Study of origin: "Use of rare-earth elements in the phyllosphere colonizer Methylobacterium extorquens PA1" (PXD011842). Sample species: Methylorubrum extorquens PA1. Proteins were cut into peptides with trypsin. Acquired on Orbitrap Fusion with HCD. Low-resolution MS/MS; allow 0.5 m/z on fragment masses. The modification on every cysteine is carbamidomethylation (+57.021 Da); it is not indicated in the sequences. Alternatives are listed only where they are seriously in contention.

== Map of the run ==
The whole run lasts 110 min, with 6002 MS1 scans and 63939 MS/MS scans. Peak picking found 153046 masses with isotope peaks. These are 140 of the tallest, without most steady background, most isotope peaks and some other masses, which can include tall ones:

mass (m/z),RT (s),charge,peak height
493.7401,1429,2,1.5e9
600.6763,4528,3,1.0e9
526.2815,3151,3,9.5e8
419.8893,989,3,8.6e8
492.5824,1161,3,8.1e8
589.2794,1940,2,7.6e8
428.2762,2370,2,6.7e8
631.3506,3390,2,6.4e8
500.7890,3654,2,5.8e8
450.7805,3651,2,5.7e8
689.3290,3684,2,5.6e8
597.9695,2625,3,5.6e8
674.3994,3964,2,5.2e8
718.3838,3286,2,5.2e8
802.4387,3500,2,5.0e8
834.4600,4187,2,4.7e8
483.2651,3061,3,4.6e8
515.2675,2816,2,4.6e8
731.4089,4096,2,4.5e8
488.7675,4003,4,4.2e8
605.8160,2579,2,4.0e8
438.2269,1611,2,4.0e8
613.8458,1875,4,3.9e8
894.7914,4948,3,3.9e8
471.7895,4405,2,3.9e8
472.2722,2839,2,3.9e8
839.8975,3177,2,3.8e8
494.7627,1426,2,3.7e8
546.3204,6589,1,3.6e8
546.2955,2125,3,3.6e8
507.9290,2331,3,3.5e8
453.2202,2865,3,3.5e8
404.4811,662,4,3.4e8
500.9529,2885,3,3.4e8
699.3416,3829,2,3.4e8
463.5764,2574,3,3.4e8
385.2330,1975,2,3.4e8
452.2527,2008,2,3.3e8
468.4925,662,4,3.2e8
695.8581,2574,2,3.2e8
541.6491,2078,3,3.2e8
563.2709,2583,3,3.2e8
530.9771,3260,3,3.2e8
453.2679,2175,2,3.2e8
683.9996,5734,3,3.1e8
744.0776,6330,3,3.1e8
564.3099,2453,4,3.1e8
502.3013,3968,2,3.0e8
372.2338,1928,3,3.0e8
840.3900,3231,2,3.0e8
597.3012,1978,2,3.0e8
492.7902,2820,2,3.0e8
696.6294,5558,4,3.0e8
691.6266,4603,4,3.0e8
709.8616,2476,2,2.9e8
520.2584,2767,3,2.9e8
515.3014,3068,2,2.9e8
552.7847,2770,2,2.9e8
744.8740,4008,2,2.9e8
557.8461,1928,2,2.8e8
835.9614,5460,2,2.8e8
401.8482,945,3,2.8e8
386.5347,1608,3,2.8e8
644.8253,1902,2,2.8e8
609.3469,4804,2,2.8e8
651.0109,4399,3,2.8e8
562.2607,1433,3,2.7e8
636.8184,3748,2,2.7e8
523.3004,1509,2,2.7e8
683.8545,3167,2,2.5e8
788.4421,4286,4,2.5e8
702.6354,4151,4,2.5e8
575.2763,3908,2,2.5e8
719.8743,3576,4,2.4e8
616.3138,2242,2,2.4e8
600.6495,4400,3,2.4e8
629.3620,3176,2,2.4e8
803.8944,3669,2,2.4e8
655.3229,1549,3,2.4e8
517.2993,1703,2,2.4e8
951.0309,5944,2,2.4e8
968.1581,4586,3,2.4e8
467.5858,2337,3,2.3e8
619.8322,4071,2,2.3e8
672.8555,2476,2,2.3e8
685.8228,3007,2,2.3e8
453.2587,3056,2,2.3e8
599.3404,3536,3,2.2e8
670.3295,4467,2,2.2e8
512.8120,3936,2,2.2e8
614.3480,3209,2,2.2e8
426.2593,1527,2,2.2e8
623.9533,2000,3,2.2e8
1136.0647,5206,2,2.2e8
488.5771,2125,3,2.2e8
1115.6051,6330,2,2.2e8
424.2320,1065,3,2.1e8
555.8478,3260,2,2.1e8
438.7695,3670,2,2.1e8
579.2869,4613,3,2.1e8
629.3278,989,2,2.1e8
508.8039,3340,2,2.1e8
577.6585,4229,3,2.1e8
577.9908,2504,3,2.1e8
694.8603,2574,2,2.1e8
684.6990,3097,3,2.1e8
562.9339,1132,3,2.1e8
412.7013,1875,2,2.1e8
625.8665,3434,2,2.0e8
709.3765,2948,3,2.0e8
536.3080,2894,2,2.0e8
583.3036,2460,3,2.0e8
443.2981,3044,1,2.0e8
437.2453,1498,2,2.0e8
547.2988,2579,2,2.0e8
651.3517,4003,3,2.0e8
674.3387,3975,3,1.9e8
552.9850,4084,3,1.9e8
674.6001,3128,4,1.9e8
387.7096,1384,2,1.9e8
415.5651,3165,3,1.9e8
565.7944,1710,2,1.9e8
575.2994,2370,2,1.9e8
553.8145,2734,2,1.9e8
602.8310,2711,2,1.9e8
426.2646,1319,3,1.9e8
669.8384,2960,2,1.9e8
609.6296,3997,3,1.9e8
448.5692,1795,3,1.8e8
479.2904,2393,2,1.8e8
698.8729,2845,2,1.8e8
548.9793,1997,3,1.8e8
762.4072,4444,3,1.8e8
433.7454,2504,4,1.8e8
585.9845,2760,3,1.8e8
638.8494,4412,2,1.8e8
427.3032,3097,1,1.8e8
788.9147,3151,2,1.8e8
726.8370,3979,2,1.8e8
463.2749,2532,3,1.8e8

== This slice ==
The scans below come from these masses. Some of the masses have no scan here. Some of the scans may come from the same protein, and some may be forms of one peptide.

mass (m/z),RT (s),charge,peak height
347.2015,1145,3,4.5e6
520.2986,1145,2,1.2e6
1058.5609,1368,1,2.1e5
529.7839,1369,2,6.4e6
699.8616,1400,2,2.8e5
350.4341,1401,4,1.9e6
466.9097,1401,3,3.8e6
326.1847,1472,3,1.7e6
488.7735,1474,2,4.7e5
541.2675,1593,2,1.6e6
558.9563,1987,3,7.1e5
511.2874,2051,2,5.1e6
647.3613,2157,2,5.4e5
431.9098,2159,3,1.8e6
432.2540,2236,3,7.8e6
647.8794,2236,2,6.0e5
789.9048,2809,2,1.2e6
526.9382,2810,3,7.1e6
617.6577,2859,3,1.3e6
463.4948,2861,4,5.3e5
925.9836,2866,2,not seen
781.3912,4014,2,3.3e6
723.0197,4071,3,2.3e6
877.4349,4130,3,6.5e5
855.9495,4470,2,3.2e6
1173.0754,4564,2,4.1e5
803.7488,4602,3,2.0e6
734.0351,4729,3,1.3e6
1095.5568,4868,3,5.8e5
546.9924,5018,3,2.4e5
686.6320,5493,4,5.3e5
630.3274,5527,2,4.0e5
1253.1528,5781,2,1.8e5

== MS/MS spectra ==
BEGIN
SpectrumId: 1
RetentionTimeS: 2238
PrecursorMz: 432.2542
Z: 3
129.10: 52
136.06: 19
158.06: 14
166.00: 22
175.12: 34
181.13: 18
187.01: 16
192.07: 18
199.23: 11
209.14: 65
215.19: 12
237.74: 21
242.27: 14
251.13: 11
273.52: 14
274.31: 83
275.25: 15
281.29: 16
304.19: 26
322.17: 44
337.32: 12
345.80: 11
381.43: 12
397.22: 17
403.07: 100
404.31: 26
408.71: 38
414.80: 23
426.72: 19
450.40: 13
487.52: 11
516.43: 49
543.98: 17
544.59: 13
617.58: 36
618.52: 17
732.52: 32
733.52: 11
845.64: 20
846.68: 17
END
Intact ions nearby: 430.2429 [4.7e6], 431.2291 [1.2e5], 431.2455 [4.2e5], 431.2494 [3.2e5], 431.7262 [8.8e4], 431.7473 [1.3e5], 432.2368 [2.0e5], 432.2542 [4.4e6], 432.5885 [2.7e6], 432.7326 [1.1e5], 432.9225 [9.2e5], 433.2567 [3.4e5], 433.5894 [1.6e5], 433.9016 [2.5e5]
Candidate: AHLKLDTLEVR (confidence 99%)
Peak identities:
- 175.12: y1
- 181.13: a2
- 209.14: b2
- 273.52: b5-H2O++
- 274.31: y2
- 304.19: b3-H2O
- 322.17: b3
- 381.43: b7-H2O++
- 408.71: y10+++
- 426.72: prec-H2O+++
- 450.40: b4
- 487.52: y8++
- 516.43: y4
- 543.98: y9++
- 617.58: y5
- 618.52: y5 iso1
- 732.52: y6
- 733.52: y6 iso1
- 845.64: y7

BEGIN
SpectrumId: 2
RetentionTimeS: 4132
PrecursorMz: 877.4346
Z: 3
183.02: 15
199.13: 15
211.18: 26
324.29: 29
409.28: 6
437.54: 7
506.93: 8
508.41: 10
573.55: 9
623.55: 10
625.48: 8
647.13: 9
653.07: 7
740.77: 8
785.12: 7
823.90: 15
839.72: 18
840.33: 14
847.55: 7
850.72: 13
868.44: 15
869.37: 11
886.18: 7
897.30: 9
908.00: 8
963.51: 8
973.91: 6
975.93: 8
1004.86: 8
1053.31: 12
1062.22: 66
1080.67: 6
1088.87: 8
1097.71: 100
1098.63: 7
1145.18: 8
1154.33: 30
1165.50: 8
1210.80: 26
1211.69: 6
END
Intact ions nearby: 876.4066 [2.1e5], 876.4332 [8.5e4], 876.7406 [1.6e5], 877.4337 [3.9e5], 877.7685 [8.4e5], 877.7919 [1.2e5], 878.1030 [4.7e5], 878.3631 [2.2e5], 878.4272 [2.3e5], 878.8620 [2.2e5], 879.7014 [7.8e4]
Candidate: IPLIAN(deam)GTIDLECGSTTNNADRQR (confidence 70%) or IPLIANGTIDLECGSTTNN(deam)ADRQR (confidence 5%) or IPLIANGTIDLECGSTTN(deam)NADRQR (confidence 5%)
Peak identities, taking the likeliest candidate:
- 183.02: a2
- 211.18: b2
- 324.29: b3
- 409.28: a4
- 508.41: b5
- 623.55: b6
- 975.93: y17++
- 1004.86: y18++
- 1062.22: y19++
- 1097.71: y20++
- 1145.18: y21-H2O++
- 1154.33: y21++
- 1210.80: y22++

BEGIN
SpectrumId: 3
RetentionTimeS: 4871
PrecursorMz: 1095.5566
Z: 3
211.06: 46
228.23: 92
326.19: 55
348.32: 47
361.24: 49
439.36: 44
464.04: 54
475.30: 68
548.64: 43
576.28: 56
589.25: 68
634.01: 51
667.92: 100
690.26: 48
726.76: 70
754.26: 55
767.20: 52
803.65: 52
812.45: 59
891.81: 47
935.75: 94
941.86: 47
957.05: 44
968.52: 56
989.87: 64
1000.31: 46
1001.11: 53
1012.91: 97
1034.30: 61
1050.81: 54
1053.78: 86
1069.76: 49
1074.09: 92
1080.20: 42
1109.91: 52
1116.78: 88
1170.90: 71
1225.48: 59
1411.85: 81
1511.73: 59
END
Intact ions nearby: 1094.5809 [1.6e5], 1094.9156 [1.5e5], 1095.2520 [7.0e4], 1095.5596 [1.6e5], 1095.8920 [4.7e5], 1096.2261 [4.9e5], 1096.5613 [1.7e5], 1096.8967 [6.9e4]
Candidate: LNPVTSATRIPLIANGTIDLECGSTTNNADR (confidence 90%)
Peak identities:
- 228.23: b2
- 361.24: y3
- 475.30: y4
- 589.25: y5
- 690.26: y6
- 1053.78: b10
- 1116.78: y21++

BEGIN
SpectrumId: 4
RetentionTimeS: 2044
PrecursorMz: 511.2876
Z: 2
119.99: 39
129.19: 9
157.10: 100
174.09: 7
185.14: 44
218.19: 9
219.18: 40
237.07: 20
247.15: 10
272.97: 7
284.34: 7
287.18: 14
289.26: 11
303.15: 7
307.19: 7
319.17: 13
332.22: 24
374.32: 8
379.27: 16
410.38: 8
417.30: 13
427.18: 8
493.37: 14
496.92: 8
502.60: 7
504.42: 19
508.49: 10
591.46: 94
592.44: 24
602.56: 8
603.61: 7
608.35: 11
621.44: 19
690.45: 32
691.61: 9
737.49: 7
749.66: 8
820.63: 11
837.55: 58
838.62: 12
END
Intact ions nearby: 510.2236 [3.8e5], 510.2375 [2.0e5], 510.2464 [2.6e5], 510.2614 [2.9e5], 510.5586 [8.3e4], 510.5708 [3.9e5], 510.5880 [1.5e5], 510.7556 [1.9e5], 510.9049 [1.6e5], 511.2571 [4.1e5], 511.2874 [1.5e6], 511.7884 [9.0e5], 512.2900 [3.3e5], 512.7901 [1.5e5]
Candidate: AIFVSSGAAAK (confidence 99%)
Peak identities:
- 119.99: imm(F)
- 129.19: y1-H2O
- 157.10: a2
- 185.14: b2
- 218.19: y2
- 287.18: y7-H2O++
- 289.26: y3
- 332.22: b3
- 410.38: y9-H2O++
- 417.30: y5
- 504.42: y6
- 591.46: y7
- 592.44: y7 iso1
- 690.45: y8
- 691.61: y8 iso1
- 837.55: y9
- 838.62: y9 iso1

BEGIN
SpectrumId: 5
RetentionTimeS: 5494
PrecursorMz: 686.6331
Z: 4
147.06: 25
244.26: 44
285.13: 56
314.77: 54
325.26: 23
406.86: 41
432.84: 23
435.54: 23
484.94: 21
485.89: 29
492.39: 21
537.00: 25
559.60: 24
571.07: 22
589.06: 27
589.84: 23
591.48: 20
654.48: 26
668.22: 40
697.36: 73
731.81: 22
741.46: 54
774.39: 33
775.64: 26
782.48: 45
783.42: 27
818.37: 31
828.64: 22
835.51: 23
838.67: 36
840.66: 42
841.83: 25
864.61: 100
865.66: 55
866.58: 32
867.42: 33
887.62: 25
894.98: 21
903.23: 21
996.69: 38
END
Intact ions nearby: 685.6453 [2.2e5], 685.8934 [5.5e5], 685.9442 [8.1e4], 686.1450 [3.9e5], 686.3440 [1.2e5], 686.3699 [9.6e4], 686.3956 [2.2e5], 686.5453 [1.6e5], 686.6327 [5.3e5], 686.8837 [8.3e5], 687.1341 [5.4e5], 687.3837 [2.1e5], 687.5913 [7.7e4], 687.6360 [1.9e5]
Candidate: WGRLDIVVGNAGILGNLMPVSHVTPK (confidence 99%)
Peak identities:
- 147.06: y1
- 244.26: y2
- 314.77: b5++
- 432.84: y8++
- 591.48: b11++
- 697.36: y13++
- 741.46: b6
- 818.37: b16++
- 840.66: b7
- 841.83: b7 iso1
- 864.61: y8
- 865.66: y8 iso1
- 903.23: y18++
- 996.69: b9

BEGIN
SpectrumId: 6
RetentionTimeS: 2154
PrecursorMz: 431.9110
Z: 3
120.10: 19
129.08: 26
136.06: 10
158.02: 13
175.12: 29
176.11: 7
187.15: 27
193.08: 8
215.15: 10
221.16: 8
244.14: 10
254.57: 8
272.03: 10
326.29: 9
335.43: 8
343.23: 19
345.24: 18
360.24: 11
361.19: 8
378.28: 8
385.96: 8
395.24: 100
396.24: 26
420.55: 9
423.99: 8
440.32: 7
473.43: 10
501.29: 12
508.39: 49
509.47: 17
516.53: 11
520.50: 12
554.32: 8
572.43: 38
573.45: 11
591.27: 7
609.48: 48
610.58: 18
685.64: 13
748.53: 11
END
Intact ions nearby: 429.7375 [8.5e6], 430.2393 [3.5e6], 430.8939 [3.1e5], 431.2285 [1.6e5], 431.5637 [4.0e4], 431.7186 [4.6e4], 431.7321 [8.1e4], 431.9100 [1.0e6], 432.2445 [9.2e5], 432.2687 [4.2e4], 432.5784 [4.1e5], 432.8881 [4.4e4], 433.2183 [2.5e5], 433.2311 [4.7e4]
Candidate: VKDTGAITIGYR (confidence 99%)
Peak identities:
- 136.06: imm(Y)
- 175.12: y1
- 326.29: b3-NH3
- 343.23: b3 or b7++
- 378.28: y3-NH3
- 395.24: y3
- 396.24: y3 iso1
- 501.29: b5
- 508.39: y4
- 509.47: y4 iso1
- 554.32: b6-H2O
- 572.43: b6
- 573.45: b6 iso1
- 591.27: y5-H2O
- 609.48: y5
- 610.58: y5 iso1
- 685.64: b7

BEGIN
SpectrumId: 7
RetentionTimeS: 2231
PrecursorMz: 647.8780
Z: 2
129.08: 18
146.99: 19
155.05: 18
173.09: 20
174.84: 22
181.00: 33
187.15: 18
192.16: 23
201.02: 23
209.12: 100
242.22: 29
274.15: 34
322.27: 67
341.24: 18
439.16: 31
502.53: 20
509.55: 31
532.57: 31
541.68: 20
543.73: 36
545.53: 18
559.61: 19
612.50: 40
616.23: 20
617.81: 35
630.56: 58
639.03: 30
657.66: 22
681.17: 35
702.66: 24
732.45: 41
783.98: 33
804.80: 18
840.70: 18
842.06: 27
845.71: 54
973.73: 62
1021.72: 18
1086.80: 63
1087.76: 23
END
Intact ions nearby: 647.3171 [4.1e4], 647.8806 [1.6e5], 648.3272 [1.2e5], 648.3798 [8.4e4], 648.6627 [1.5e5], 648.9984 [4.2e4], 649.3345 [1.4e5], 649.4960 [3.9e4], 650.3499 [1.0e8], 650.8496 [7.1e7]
The same neutral mass as scan 1, in a different charge state and at about the same time. Recurring here: that scan's b2, b3, y2, y5, y6 and y7.
Candidate: AHLKLDTLEVR (confidence 99%)
Peak identities:
- 181.00: a2
- 209.12: b2
- 274.15: y2
- 322.27: b3
- 545.53: b5-H2O
- 612.50: y10++
- 617.81: y5
- 639.03: prec-H2O++
- 732.45: y6
- 845.71: y7
- 973.73: y8
- 1021.72: b9
- 1086.80: y9
- 1087.76: y9 iso1

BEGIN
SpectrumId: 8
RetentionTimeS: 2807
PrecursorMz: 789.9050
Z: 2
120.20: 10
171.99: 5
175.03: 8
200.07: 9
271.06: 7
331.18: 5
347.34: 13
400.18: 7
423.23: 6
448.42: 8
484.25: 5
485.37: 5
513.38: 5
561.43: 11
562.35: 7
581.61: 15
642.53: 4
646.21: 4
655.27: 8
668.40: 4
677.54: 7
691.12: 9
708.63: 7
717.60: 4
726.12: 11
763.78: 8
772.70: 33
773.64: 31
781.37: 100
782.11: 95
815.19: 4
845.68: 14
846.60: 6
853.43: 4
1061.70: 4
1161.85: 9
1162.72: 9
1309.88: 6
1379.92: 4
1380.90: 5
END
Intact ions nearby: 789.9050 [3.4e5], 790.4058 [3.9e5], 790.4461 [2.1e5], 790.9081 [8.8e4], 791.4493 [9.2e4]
Candidate: QAAFTNTHFLTATR (confidence 99%)
Peak identities:
- 120.20: imm(F)
- 175.03: y1
- 200.07: b2
- 271.06: b3
- 347.34: y3
- 400.18: b4-H2O
- 423.23: y7++
- 448.42: y4
- 561.43: y5
- 581.61: y10++
- 655.27: y11++
- 708.63: y6
- 726.12: y13++
- 781.37: prec-H2O++
- 845.68: y7
- 846.60: y7 iso1
- 853.43: b8-H2O
- 1161.85: y10
- 1379.92: y12

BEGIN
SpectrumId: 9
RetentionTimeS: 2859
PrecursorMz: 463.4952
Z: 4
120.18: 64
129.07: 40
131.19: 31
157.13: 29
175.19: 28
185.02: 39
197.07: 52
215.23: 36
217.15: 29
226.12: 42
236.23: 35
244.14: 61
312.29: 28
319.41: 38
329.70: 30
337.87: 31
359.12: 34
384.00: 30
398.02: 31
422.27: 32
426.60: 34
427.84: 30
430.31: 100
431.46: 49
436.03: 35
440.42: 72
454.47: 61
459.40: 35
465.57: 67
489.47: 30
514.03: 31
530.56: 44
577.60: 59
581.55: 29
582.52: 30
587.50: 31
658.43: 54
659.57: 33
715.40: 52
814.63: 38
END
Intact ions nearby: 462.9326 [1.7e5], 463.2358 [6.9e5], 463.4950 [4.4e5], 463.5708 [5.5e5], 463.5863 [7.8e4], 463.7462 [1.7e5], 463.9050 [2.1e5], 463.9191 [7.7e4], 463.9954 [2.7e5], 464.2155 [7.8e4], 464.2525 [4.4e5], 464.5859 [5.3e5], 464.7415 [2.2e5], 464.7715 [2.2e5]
Candidate: HSIKDAAALVADETGQPK (confidence 90%)
Peak identities:
- 244.14: y2
- 398.02: b8++
- 454.47: b9++
- 459.40: prec-H2O++++
- 530.56: y5
- 581.55: b5

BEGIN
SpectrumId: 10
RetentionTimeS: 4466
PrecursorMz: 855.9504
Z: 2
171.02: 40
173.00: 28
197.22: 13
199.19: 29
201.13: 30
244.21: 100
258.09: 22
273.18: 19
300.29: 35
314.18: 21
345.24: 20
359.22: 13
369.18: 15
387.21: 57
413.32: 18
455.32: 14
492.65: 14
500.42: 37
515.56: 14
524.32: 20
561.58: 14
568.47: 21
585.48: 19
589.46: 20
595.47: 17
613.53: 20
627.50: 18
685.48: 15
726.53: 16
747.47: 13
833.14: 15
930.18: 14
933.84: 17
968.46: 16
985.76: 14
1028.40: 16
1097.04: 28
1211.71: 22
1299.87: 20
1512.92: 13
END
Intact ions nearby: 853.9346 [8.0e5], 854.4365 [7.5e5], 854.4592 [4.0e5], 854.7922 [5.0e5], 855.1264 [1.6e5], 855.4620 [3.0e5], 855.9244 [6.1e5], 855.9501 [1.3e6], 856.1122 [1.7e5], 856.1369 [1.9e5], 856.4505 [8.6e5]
Candidate: AEGEILLDGQNVLDPK (confidence 99%)
Peak identities:
- 173.00: a2
- 201.13: b2
- 244.21: y2
- 258.09: b3
- 359.22: y3
- 369.18: b4-H2O
- 387.21: b4
- 455.32: y4-NH3
- 500.42: b5
- 595.47: b6-H2O
- 613.53: b6
- 685.48: y6
- 726.53: b7
- 968.46: y9-NH3
- 1211.71: y11

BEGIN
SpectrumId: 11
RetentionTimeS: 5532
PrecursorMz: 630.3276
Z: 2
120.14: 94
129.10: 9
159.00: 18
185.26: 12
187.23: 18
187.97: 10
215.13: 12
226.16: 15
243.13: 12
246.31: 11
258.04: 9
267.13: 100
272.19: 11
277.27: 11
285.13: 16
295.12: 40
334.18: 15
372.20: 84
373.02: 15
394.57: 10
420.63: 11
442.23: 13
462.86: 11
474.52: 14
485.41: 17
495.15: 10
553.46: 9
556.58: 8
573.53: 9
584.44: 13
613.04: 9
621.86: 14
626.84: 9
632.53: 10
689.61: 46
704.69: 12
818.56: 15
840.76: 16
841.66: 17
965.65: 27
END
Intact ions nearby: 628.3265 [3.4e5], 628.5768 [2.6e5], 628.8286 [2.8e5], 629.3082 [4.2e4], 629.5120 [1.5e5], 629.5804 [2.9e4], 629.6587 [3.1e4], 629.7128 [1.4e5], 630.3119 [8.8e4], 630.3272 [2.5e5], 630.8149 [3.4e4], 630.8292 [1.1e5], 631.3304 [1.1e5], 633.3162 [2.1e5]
Candidate: FFFEGFLPQK (confidence 99%)
Peak identities:
- 129.10: y1-H2O
- 267.13: a2
- 277.27: b2-H2O
- 295.12: b2
- 372.20: y3
- 373.02: y3 iso1
- 442.23: b3
- 485.41: y4
- 553.46: b4-H2O
- 632.53: y5
- 689.61: y6
- 818.56: y7
- 965.65: y8

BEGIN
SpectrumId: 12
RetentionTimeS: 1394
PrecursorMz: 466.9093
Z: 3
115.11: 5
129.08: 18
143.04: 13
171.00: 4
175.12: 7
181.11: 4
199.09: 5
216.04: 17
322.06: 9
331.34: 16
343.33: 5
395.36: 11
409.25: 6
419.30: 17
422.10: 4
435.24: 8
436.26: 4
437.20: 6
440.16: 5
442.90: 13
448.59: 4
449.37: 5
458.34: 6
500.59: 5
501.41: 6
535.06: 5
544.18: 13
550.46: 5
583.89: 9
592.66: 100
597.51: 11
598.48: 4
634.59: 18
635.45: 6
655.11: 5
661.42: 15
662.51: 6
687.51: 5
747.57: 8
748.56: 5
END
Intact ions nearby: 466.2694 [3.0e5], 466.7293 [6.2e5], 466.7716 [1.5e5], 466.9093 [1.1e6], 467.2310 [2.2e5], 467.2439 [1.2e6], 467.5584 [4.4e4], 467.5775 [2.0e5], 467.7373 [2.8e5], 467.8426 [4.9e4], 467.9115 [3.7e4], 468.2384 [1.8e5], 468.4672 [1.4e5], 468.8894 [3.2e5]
Candidate: TNPSDHLSKPFR (confidence 99%)
Peak identities:
- 175.12: y1
- 199.09: b2-NH3
- 216.04: b2
- 322.06: y2
- 395.36: y10+++
- 419.30: y3
- 442.90: y7++
- 500.59: y8++
- 544.18: y9++
- 592.66: y10++
- 634.59: y5
- 635.45: y5 iso1
- 747.57: y6

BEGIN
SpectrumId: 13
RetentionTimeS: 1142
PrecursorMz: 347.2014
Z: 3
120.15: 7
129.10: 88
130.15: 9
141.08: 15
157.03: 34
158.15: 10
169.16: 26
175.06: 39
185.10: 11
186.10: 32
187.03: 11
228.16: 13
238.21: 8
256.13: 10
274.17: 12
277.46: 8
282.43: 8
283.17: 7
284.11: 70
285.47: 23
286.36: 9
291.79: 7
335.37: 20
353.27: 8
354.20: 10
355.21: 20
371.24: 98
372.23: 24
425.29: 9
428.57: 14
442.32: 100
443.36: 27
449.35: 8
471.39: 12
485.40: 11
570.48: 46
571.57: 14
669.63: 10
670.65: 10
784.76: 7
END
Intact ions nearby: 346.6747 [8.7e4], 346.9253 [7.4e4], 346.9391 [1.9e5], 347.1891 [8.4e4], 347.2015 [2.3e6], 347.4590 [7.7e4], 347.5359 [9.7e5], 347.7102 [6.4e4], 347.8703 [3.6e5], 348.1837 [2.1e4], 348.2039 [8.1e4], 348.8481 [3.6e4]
Candidate: SPADVKAPVR (confidence 99%)
Peak identities:
- 157.03: a2 or y1-H2O
- 175.06: y1
- 185.10: b2
- 186.10: y3++ or b4++
- 228.16: a3
- 238.21: b3-H2O
- 256.13: b3
- 274.17: y2
- 335.37: y6++ or b7++
- 354.20: y3-NH3
- 371.24: y3
- 372.23: y3 iso1
- 425.29: y4-NH3
- 428.57: y8++
- 442.32: y4
- 443.36: y4 iso1
- 570.48: y5
- 571.57: y5 iso1

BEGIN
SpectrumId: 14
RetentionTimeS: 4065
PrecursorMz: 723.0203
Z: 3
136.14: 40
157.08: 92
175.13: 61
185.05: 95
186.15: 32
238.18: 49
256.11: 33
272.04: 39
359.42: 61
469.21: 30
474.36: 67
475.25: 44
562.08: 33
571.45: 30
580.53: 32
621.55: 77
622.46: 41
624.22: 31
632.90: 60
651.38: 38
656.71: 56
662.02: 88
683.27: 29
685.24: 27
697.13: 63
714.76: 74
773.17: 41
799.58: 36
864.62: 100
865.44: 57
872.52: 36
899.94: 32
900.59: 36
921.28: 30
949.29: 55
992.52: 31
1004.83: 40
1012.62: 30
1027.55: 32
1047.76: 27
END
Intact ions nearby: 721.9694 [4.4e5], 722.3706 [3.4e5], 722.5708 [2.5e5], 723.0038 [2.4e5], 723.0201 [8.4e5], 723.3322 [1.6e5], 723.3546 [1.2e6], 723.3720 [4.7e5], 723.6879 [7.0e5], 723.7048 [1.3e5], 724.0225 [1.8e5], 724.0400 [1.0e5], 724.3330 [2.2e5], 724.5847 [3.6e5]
Candidate: LASPAWNETGKLYDFPSDR (confidence 99%)
Peak identities:
- 136.14: imm(Y)
- 157.08: a2 or y1-H2O
- 175.13: y1
- 185.05: b2
- 272.04: b3
- 474.36: y4
- 621.55: y5
- 622.46: y5 iso1
- 632.90: y16+++
- 662.02: y17+++
- 685.24: y18+++
- 714.76: y12++
- 864.62: y14++
- 899.94: y15++
- 1012.62: y8
- 1027.55: y18++ or b10

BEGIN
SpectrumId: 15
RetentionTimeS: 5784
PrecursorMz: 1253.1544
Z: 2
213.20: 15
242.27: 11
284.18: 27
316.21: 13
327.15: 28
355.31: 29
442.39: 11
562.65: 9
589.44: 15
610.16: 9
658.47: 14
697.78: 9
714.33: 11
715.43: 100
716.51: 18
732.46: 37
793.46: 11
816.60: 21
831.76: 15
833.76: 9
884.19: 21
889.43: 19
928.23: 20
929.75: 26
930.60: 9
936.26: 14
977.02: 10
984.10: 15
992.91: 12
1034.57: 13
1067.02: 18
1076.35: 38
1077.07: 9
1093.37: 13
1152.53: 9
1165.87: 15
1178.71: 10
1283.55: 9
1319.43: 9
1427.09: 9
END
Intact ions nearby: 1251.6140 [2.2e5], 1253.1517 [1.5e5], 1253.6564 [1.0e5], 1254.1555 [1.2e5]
Candidate: LVAAPGSEAFAGTAFSVLTPGGDTIR (confidence 60%)
Peak identities:
- 213.20: b2
- 284.18: b3
- 355.31: b4
- 658.47: y13-H2O++
- 715.43: y7
- 716.51: y7 iso1
- 816.60: y8
- 929.75: y9
- 930.60: y9 iso1
- 1076.35: y22++

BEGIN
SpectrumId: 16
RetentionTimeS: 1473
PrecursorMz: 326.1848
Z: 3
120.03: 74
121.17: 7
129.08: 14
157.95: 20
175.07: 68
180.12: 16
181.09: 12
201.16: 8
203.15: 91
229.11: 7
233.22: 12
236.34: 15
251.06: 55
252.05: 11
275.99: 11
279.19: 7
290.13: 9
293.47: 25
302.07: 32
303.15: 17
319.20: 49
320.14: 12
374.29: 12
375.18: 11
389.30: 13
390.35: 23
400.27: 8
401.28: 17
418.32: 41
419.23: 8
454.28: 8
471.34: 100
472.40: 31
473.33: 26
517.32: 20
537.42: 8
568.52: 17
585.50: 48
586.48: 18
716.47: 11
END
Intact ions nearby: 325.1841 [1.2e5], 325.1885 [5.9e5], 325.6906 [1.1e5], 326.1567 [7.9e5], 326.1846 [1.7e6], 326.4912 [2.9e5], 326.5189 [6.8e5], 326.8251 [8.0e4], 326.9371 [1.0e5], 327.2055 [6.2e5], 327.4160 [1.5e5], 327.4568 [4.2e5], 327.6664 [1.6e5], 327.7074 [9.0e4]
Candidate: IFMNPAKR (confidence 99%)
Peak identities:
- 120.03: imm(F)
- 157.95: y4+++ or y1-NH3
- 175.07: y1
- 233.22: a2
- 236.34: y4++
- 293.47: y5++ or b5-H2O++
- 302.07: b5++
- 374.29: y3
- 471.34: y4
- 472.40: y4 iso1
- 585.50: y5
- 586.48: y5 iso1
- 716.47: y6

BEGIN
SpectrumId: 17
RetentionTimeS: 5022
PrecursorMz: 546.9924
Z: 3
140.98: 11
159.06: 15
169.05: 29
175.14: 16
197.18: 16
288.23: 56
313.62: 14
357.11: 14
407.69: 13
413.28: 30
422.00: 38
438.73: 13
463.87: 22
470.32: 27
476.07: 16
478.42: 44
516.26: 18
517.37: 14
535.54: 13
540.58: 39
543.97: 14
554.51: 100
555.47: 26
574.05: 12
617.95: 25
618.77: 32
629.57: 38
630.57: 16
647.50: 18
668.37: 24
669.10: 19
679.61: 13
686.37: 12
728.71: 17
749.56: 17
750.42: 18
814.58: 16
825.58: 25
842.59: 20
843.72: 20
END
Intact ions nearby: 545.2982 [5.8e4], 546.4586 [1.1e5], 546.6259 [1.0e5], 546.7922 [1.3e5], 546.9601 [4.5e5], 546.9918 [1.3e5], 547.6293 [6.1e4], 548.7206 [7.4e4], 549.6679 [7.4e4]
Candidate: ERSTRLALPVIVER (confidence 70%)
Peak identities:
- 175.14: y1
- 407.69: b7++
- 413.28: y7++ or b11+++
- 516.26: y4
- 618.77: b11++
- 668.37: b12++ or y12-H2O++
- 814.58: b7
- 825.58: y7

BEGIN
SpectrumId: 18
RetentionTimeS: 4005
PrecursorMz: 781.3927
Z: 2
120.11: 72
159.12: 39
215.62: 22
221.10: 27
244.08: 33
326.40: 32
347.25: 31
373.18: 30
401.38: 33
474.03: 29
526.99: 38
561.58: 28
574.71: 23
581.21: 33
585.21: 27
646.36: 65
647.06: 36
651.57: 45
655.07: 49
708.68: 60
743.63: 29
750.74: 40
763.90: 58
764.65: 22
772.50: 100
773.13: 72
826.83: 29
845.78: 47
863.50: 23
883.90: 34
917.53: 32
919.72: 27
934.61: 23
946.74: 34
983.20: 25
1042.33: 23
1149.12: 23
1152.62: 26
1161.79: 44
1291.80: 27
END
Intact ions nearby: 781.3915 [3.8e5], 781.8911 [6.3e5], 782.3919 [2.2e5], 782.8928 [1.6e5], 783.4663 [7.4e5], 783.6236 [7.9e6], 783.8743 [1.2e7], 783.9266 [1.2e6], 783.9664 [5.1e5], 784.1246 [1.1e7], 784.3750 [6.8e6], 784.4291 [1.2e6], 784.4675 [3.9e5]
Against scan 8, this peptide measures about 17.02 Da lighter. The peaks in common include that scan's y3, y5, y6, y7, y10 and y11++.
Candidate: (pyro)-QAAFTNTHFLTATR (confidence 99%)
Peak identities:
- 120.11: imm(F)
- 347.25: y3
- 401.38: b4
- 474.03: y8++
- 561.58: y5
- 655.07: y11++
- 708.68: y6
- 772.50: prec-H2O++
- 845.78: y7
- 946.74: y8
- 1161.79: y10
- 1291.80: y11-NH3

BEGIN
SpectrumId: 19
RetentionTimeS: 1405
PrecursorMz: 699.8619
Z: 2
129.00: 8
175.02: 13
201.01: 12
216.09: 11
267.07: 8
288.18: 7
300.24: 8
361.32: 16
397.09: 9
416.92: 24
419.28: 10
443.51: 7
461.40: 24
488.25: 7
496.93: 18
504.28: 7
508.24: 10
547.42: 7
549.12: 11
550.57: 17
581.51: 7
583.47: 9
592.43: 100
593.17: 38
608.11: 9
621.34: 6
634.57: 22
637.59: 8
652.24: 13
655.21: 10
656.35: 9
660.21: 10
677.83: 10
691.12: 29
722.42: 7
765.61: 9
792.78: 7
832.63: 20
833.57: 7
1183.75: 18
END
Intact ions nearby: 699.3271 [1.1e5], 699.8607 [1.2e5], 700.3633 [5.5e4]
The same neutral mass as scan 12, at another charge and at about the same time. Shared peaks include scan 12's b2, y1, y3, y5 and y10++.
Candidate: TNPSDHLSKPFR (confidence 99%)
Peak identities:
- 175.02: y1
- 216.09: b2
- 419.28: y3
- 547.42: y4
- 583.47: y10-H2O++
- 592.43: y10++
- 634.57: y5
- 652.24: b6
- 691.12: prec-H2O++
- 765.61: b7
- 1183.75: y10

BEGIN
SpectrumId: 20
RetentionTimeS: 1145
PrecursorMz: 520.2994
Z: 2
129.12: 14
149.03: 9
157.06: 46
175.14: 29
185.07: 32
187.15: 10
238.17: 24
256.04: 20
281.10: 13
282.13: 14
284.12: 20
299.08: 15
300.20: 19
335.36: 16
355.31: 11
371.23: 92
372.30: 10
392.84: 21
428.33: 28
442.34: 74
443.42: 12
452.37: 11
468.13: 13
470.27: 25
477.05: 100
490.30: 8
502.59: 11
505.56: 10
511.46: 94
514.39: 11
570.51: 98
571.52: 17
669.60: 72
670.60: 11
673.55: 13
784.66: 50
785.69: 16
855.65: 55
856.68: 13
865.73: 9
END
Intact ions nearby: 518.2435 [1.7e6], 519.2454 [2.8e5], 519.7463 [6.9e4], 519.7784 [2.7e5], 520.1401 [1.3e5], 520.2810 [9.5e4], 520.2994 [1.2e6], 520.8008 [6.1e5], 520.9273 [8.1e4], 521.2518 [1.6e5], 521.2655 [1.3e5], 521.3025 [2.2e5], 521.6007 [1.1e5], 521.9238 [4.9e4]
Same neutral mass as scan 13, in a different charge state and at about the same time. Recurring here: scan 13's b2, b3, y1, y4, y5 and y8++.
Candidate: SPADVKAPVR (confidence 99%)
Peak identities:
- 157.06: a2 or y1-H2O
- 175.14: y1
- 185.07: b2
- 238.17: b3-H2O
- 256.04: b3
- 335.36: y6++ or b7++
- 371.23: b4 or y3
- 392.84: y7++
- 428.33: y8++
- 442.34: y4
- 443.42: y4 iso1
- 452.37: b5-H2O
- 470.27: b5
- 477.05: y9++
- 511.46: prec-H2O++
- 570.51: y5
- 571.52: y5 iso1
- 669.60: y6
- 670.60: y6 iso1
- 784.66: y7
- 785.69: y7 iso1
- 855.65: y8
- 856.68: y8 iso1
- 865.73: b9

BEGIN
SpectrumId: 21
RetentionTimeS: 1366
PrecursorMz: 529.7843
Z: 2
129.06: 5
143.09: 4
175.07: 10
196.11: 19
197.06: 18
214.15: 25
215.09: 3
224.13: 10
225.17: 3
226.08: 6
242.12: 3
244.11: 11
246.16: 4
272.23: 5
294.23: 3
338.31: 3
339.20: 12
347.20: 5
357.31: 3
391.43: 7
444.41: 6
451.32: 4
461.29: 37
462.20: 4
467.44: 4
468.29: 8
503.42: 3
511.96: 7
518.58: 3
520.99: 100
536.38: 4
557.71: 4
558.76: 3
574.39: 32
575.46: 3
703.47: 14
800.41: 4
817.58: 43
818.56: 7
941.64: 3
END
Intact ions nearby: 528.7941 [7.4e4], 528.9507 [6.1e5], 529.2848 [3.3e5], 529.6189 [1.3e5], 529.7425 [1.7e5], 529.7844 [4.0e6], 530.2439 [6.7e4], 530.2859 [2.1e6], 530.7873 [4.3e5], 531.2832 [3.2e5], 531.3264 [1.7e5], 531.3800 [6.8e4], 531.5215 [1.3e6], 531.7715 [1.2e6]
Candidate: QINEINTAR (confidence 99%)
Peak identities:
- 175.07: y1
- 214.15: a2
- 224.13: b2-H2O
- 242.12: b2
- 246.16: y2
- 338.31: b3-H2O
- 339.20: b3-NH3
- 347.20: y3
- 461.29: y4
- 462.20: y4 iso1
- 468.29: b4-NH3
- 520.99: prec-H2O++
- 574.39: y5
- 575.46: y5 iso1
- 703.47: y6
- 800.41: y7-NH3
- 817.58: y7
- 818.56: y7 iso1

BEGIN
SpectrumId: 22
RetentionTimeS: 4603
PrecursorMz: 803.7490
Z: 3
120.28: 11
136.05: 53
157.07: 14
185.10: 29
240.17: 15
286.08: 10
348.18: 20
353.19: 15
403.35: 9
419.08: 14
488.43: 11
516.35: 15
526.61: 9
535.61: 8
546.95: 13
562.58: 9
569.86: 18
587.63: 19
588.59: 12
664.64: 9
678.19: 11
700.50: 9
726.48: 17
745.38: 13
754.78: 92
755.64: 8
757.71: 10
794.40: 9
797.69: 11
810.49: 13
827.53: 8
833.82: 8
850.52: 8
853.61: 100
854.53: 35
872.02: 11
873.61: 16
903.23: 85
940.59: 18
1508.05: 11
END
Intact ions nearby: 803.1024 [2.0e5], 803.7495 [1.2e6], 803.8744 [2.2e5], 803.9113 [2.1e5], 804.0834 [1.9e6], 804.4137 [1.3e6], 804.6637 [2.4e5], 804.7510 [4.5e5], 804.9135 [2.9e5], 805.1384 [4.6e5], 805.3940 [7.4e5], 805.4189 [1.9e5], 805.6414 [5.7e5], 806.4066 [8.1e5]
Candidate: ALYASVVPTPELIDLQEEHER (confidence 90%)
Peak identities:
- 136.05: imm(Y)
- 157.07: a2 or y1-H2O
- 185.10: b2
- 286.08: y2-H2O or y4++
- 348.18: b3
- 419.08: b4
- 664.64: y17+++
- 678.19: b13++
- 726.48: b14-H2O++
- 745.38: y12-H2O++
- 754.78: y12++
- 797.69: prec-H2O+++
- 827.53: y6
- 853.61: y14++
- 903.23: y15++
- 940.59: y7

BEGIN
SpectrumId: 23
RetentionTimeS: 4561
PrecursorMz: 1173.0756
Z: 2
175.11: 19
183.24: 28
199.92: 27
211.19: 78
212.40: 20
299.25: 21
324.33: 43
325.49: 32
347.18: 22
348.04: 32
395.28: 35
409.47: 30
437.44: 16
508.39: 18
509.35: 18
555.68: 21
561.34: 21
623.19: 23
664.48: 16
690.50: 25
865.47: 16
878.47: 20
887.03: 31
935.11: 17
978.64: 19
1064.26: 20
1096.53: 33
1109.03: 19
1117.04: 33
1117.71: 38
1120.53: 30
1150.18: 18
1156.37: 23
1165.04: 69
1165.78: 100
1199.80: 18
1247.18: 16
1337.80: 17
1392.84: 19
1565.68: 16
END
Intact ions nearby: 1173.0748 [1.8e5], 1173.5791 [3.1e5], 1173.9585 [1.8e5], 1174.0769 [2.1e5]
Candidate: IPLIANGTIDLECGSTTNNADR (confidence 90%)
Peak identities:
- 175.11: y1
- 183.24: a2
- 211.19: b2
- 324.33: b3
- 409.47: a4
- 437.44: b4
- 508.39: b5
- 690.50: y6
- 865.47: a9
- 878.47: y8
- 1165.04: prec-NH3++
- 1337.80: y12
- 1392.84: b13-H2O
- 1565.68: y14

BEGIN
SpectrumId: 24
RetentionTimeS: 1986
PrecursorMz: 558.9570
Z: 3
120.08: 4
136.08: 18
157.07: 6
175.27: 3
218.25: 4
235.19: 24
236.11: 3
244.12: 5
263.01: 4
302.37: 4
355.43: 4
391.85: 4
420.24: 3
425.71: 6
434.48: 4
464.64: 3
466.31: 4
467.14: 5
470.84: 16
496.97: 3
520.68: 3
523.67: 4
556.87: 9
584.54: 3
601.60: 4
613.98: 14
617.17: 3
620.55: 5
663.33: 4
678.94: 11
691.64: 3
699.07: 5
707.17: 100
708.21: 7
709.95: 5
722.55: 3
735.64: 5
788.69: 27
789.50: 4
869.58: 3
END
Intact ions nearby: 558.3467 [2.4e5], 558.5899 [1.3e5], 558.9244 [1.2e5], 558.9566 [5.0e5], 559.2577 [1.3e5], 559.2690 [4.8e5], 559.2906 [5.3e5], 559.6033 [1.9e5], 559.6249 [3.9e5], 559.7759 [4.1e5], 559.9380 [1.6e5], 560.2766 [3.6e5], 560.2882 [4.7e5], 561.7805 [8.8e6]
Candidate: VYGENGDGTRPAIVAR (confidence 99%)
Peak identities:
- 136.08: imm(Y)
- 157.07: y1-H2O
- 175.27: y1
- 235.19: a2
- 263.01: b2
- 391.85: y7++
- 470.84: y9++
- 556.87: y11++
- 613.98: y12++
- 707.17: y14++
- 788.69: y15++

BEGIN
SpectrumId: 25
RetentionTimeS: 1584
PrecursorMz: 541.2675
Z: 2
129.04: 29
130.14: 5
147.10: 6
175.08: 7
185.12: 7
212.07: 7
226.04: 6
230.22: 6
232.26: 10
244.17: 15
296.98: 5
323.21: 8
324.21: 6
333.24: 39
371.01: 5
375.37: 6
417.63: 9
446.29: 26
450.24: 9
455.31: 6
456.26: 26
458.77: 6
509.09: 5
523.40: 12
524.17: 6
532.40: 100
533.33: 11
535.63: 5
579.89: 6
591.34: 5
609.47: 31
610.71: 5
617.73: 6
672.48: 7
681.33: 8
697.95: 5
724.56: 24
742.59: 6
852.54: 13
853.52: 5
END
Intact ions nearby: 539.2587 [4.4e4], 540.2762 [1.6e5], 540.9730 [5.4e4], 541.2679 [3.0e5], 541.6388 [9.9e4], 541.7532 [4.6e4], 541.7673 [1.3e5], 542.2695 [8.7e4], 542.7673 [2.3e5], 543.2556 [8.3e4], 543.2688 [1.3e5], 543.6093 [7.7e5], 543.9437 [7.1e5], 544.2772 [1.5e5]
Candidate: QTQDYITGR (confidence 99%)
Peak identities:
- 175.08: y1
- 212.07: b2-H2O
- 230.22: b2
- 232.26: y2
- 333.24: y3
- 446.29: y4
- 455.31: b4-H2O
- 456.26: b4-NH3
- 532.40: prec-H2O++
- 591.34: y5-H2O
- 609.47: y5
- 724.56: y6
- 852.54: y7
- 853.52: y7 iso1

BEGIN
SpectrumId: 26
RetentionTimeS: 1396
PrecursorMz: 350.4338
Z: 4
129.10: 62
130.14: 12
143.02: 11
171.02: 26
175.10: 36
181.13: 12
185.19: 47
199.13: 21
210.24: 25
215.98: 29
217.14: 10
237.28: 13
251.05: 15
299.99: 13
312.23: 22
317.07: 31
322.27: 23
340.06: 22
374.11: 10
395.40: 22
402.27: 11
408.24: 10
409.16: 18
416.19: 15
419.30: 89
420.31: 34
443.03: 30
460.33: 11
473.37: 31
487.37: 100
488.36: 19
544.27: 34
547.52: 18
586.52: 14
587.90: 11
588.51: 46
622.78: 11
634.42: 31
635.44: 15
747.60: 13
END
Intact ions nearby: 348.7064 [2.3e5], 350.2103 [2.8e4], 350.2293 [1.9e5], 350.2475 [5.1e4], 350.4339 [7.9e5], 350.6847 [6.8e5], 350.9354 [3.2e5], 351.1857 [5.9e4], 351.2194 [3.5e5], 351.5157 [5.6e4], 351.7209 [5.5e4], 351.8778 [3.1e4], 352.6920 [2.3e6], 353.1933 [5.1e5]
Same neutral mass as scan 12, in a different charge state and at about the same time. The peaks in common include that scan's y1, y2, y3, y5, y6, y7++, y9++ and y10+++.
Candidate: TNPSDHLSKPFR (confidence 99%)
Peak identities:
- 175.10: y1
- 199.13: b2-NH3
- 210.24: y3++
- 215.98: b2
- 322.27: y2
- 395.40: y10+++
- 402.27: y3-NH3
- 409.16: b11+++
- 419.30: y3
- 420.31: y3 iso1
- 443.03: y7++
- 544.27: y9++
- 547.52: y4
- 634.42: y5
- 635.44: y5 iso1
- 747.60: y6

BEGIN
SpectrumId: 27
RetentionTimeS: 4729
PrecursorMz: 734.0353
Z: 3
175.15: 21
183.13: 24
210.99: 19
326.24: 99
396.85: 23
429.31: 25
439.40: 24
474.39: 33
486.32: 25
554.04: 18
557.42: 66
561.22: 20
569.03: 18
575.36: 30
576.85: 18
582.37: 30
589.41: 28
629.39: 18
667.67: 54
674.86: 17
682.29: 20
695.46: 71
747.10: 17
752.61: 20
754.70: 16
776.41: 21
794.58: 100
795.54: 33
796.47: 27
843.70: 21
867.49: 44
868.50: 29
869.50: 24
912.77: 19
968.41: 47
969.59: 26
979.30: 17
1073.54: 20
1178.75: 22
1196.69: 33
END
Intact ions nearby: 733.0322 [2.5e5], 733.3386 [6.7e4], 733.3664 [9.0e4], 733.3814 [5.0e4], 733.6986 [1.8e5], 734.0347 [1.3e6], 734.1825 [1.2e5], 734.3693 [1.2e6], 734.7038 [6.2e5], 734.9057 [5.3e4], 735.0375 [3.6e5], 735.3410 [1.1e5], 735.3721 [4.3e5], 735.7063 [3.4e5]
Candidate: SAGGHATLVPLDLTDYDAIDR (confidence 99%)
Peak identities:
- 175.15: y1
- 474.39: y4
- 582.37: b7
- 589.41: y5
- 667.67: b14++
- 695.46: b8
- 752.61: y6
- 776.41: b9-H2O
- 794.58: b9
- 795.54: b9 iso1
- 867.49: y7
- 868.50: y7 iso1
- 968.41: y8
- 969.59: y8 iso1
- 1196.69: y10

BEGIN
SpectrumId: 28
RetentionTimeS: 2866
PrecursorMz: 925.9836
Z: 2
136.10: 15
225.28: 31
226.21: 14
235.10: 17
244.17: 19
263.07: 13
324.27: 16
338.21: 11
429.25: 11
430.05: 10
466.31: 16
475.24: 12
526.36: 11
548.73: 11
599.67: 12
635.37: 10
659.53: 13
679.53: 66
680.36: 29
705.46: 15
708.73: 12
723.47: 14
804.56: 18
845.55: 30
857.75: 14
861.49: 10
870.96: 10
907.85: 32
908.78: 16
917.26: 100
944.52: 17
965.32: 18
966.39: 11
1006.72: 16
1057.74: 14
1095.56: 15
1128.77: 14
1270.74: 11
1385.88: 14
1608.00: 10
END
Candidate: HSIKDAAALVADETGQPK (confidence 99%)
Peak identities:
- 225.28: b2
- 244.17: y2
- 338.21: b3
- 429.25: y4
- 466.31: b4
- 635.37: b6-NH3
- 659.53: y6
- 705.46: b7-H2O
- 723.47: b7
- 804.56: b16++
- 845.55: y8
- 857.75: y17++
- 907.85: b9
- 908.78: b9 iso1
- 917.26: prec-H2O++
- 944.52: y9
- 1006.72: b10
- 1057.74: y10
- 1128.77: y11
- 1270.74: y13
- 1385.88: y14
- 1608.00: b16

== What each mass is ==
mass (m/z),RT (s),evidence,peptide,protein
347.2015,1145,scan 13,SPADVKAPVR,pstB
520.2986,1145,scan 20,SPADVKAPVR,pstB
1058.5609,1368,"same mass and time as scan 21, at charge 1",QINEINTAR,Amino acid ABC transporter substrate-binding protein (A0A1S1P2L0)
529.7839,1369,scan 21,QINEINTAR,Amino acid ABC transporter substrate-binding protein (A0A1S1P2L0)
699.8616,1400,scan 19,TNPSDHLSKPFR,Serine/threonine protein kinase (A0AAX3WCG6)
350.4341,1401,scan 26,TNPSDHLSKPFR,Serine/threonine protein kinase (A0AAX3WCG6)
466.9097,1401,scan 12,TNPSDHLSKPFR,Serine/threonine protein kinase (A0AAX3WCG6)
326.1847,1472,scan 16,IFMNPAKR,pstB
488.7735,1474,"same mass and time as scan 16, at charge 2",IFMNPAKR,pstB
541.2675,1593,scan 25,QTQDYITGR,pstB
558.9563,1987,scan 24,VYGENGDGTRPAIVAR,Uncharacterized protein (A0A2N9AS08)
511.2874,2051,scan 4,AIFVSSGAAAK,SDR family NAD(P)-dependent oxidoreductase (A0AAX3WQI0)
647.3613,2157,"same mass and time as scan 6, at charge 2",VKDTGAITIGYR,Amino acid ABC transporter substrate-binding protein (A0A1S1P2L0)
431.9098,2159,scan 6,VKDTGAITIGYR,Amino acid ABC transporter substrate-binding protein (A0A1S1P2L0)
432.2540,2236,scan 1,AHLKLDTLEVR,Amino acid ABC transporter substrate-binding protein (A0A1S1P2L0)
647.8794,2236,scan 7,AHLKLDTLEVR,Amino acid ABC transporter substrate-binding protein (A0A1S1P2L0)
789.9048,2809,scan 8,QAAFTNTHFLTATR,Amino acid ABC transporter substrate-binding protein (A0A1S1P2L0)
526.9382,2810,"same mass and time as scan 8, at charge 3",QAAFTNTHFLTATR,Amino acid ABC transporter substrate-binding protein (A0A1S1P2L0)
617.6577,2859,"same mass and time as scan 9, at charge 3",HSIKDAAALVADETGQPK,rsmI
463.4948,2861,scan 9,HSIKDAAALVADETGQPK,rsmI
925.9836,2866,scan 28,HSIKDAAALVADETGQPK,rsmI
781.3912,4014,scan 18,(pyro)-QAAFTNTHFLTATR,Amino acid ABC transporter substrate-binding protein (A0A1S1P2L0)
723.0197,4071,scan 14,LASPAWNETGKLYDFPSDR,SDR family NAD(P)-dependent oxidoreductase (A0AAX3WQI0)
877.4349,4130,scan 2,IPLIAN(deam)GTIDLECGSTTNNADRQR (site uncertain),Amino acid ABC transporter substrate-binding protein (A0A1S1P2L0)
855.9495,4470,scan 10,AEGEILLDGQNVLDPK,pstB
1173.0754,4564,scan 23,IPLIANGTIDLECGSTTNNADR,Amino acid ABC transporter substrate-binding protein (A0A1S1P2L0)
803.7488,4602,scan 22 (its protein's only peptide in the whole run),ALYASVVPTPELIDLQEEHER,"RNA 2',3'-cyclic phosphodiesterase (A0A2N9AL57) (rests on one peptide)"
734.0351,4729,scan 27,SAGGHATLVPLDLTDYDAIDR,SDR family NAD(P)-dependent oxidoreductase (A0AAX3WQI0)
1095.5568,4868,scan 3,LNPVTSATRIPLIANGTIDLECGSTTNNADR,Amino acid ABC transporter substrate-binding protein (A0A1S1P2L0)
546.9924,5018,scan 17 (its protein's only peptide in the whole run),ERSTRLALPVIVER (uncertain),"5-formyltetrahydrofolate cyclo-ligase (A0AAX3WGN2), if the peptide is right (rests on one peptide)"
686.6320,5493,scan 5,WGRLDIVVGNAGILGNLMPVSHVTPK,a variant or close relative of SDR family NAD(P)-dependent oxidoreductase (A0AAX3WQI0)
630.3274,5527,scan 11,FFFEGFLPQK,rsmI
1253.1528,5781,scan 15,LVAAPGSEAFAGTAFSVLTPGGDTIR (uncertain),"Uncharacterized protein (A0A2N9AS08), if the peptide is right"

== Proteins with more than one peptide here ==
- Scans 1, 2, 3, 6, 7, 8, 18, 21 and 23: 7 peptides of Amino acid ABC transporter substrate-binding protein (BK022_20160, A0A1S1P2L0, Methylorubrum extorquens). These scans cover residues 33-44, 76-133 and 164-172 of its 303 residues.
- Scans 4, 5, 14 and 27: 4 peptides of SDR family NAD(P)-dependent oxidoreductase (KEC54_22170, A0AAX3WQI0, Methylorubrum extorquens) or of its close relatives.
- Scans 9, 11 and 28: 2 peptides of Ribosomal RNA small subunit methyltransferase I (rsmI, A0AAX3WIT0, Methylorubrum extorquens). These scans cover residues 160-169 and 279-296 of its 316 residues.
- Scans 10, 13, 16, 20 and 25: 4 peptides of Phosphate ABC transporter ATP-binding protein (pstB, A0A1S1P803, Methylorubrum extorquens). These scans cover residues 15-24, 82-97 and 253-269 of its 271 residues.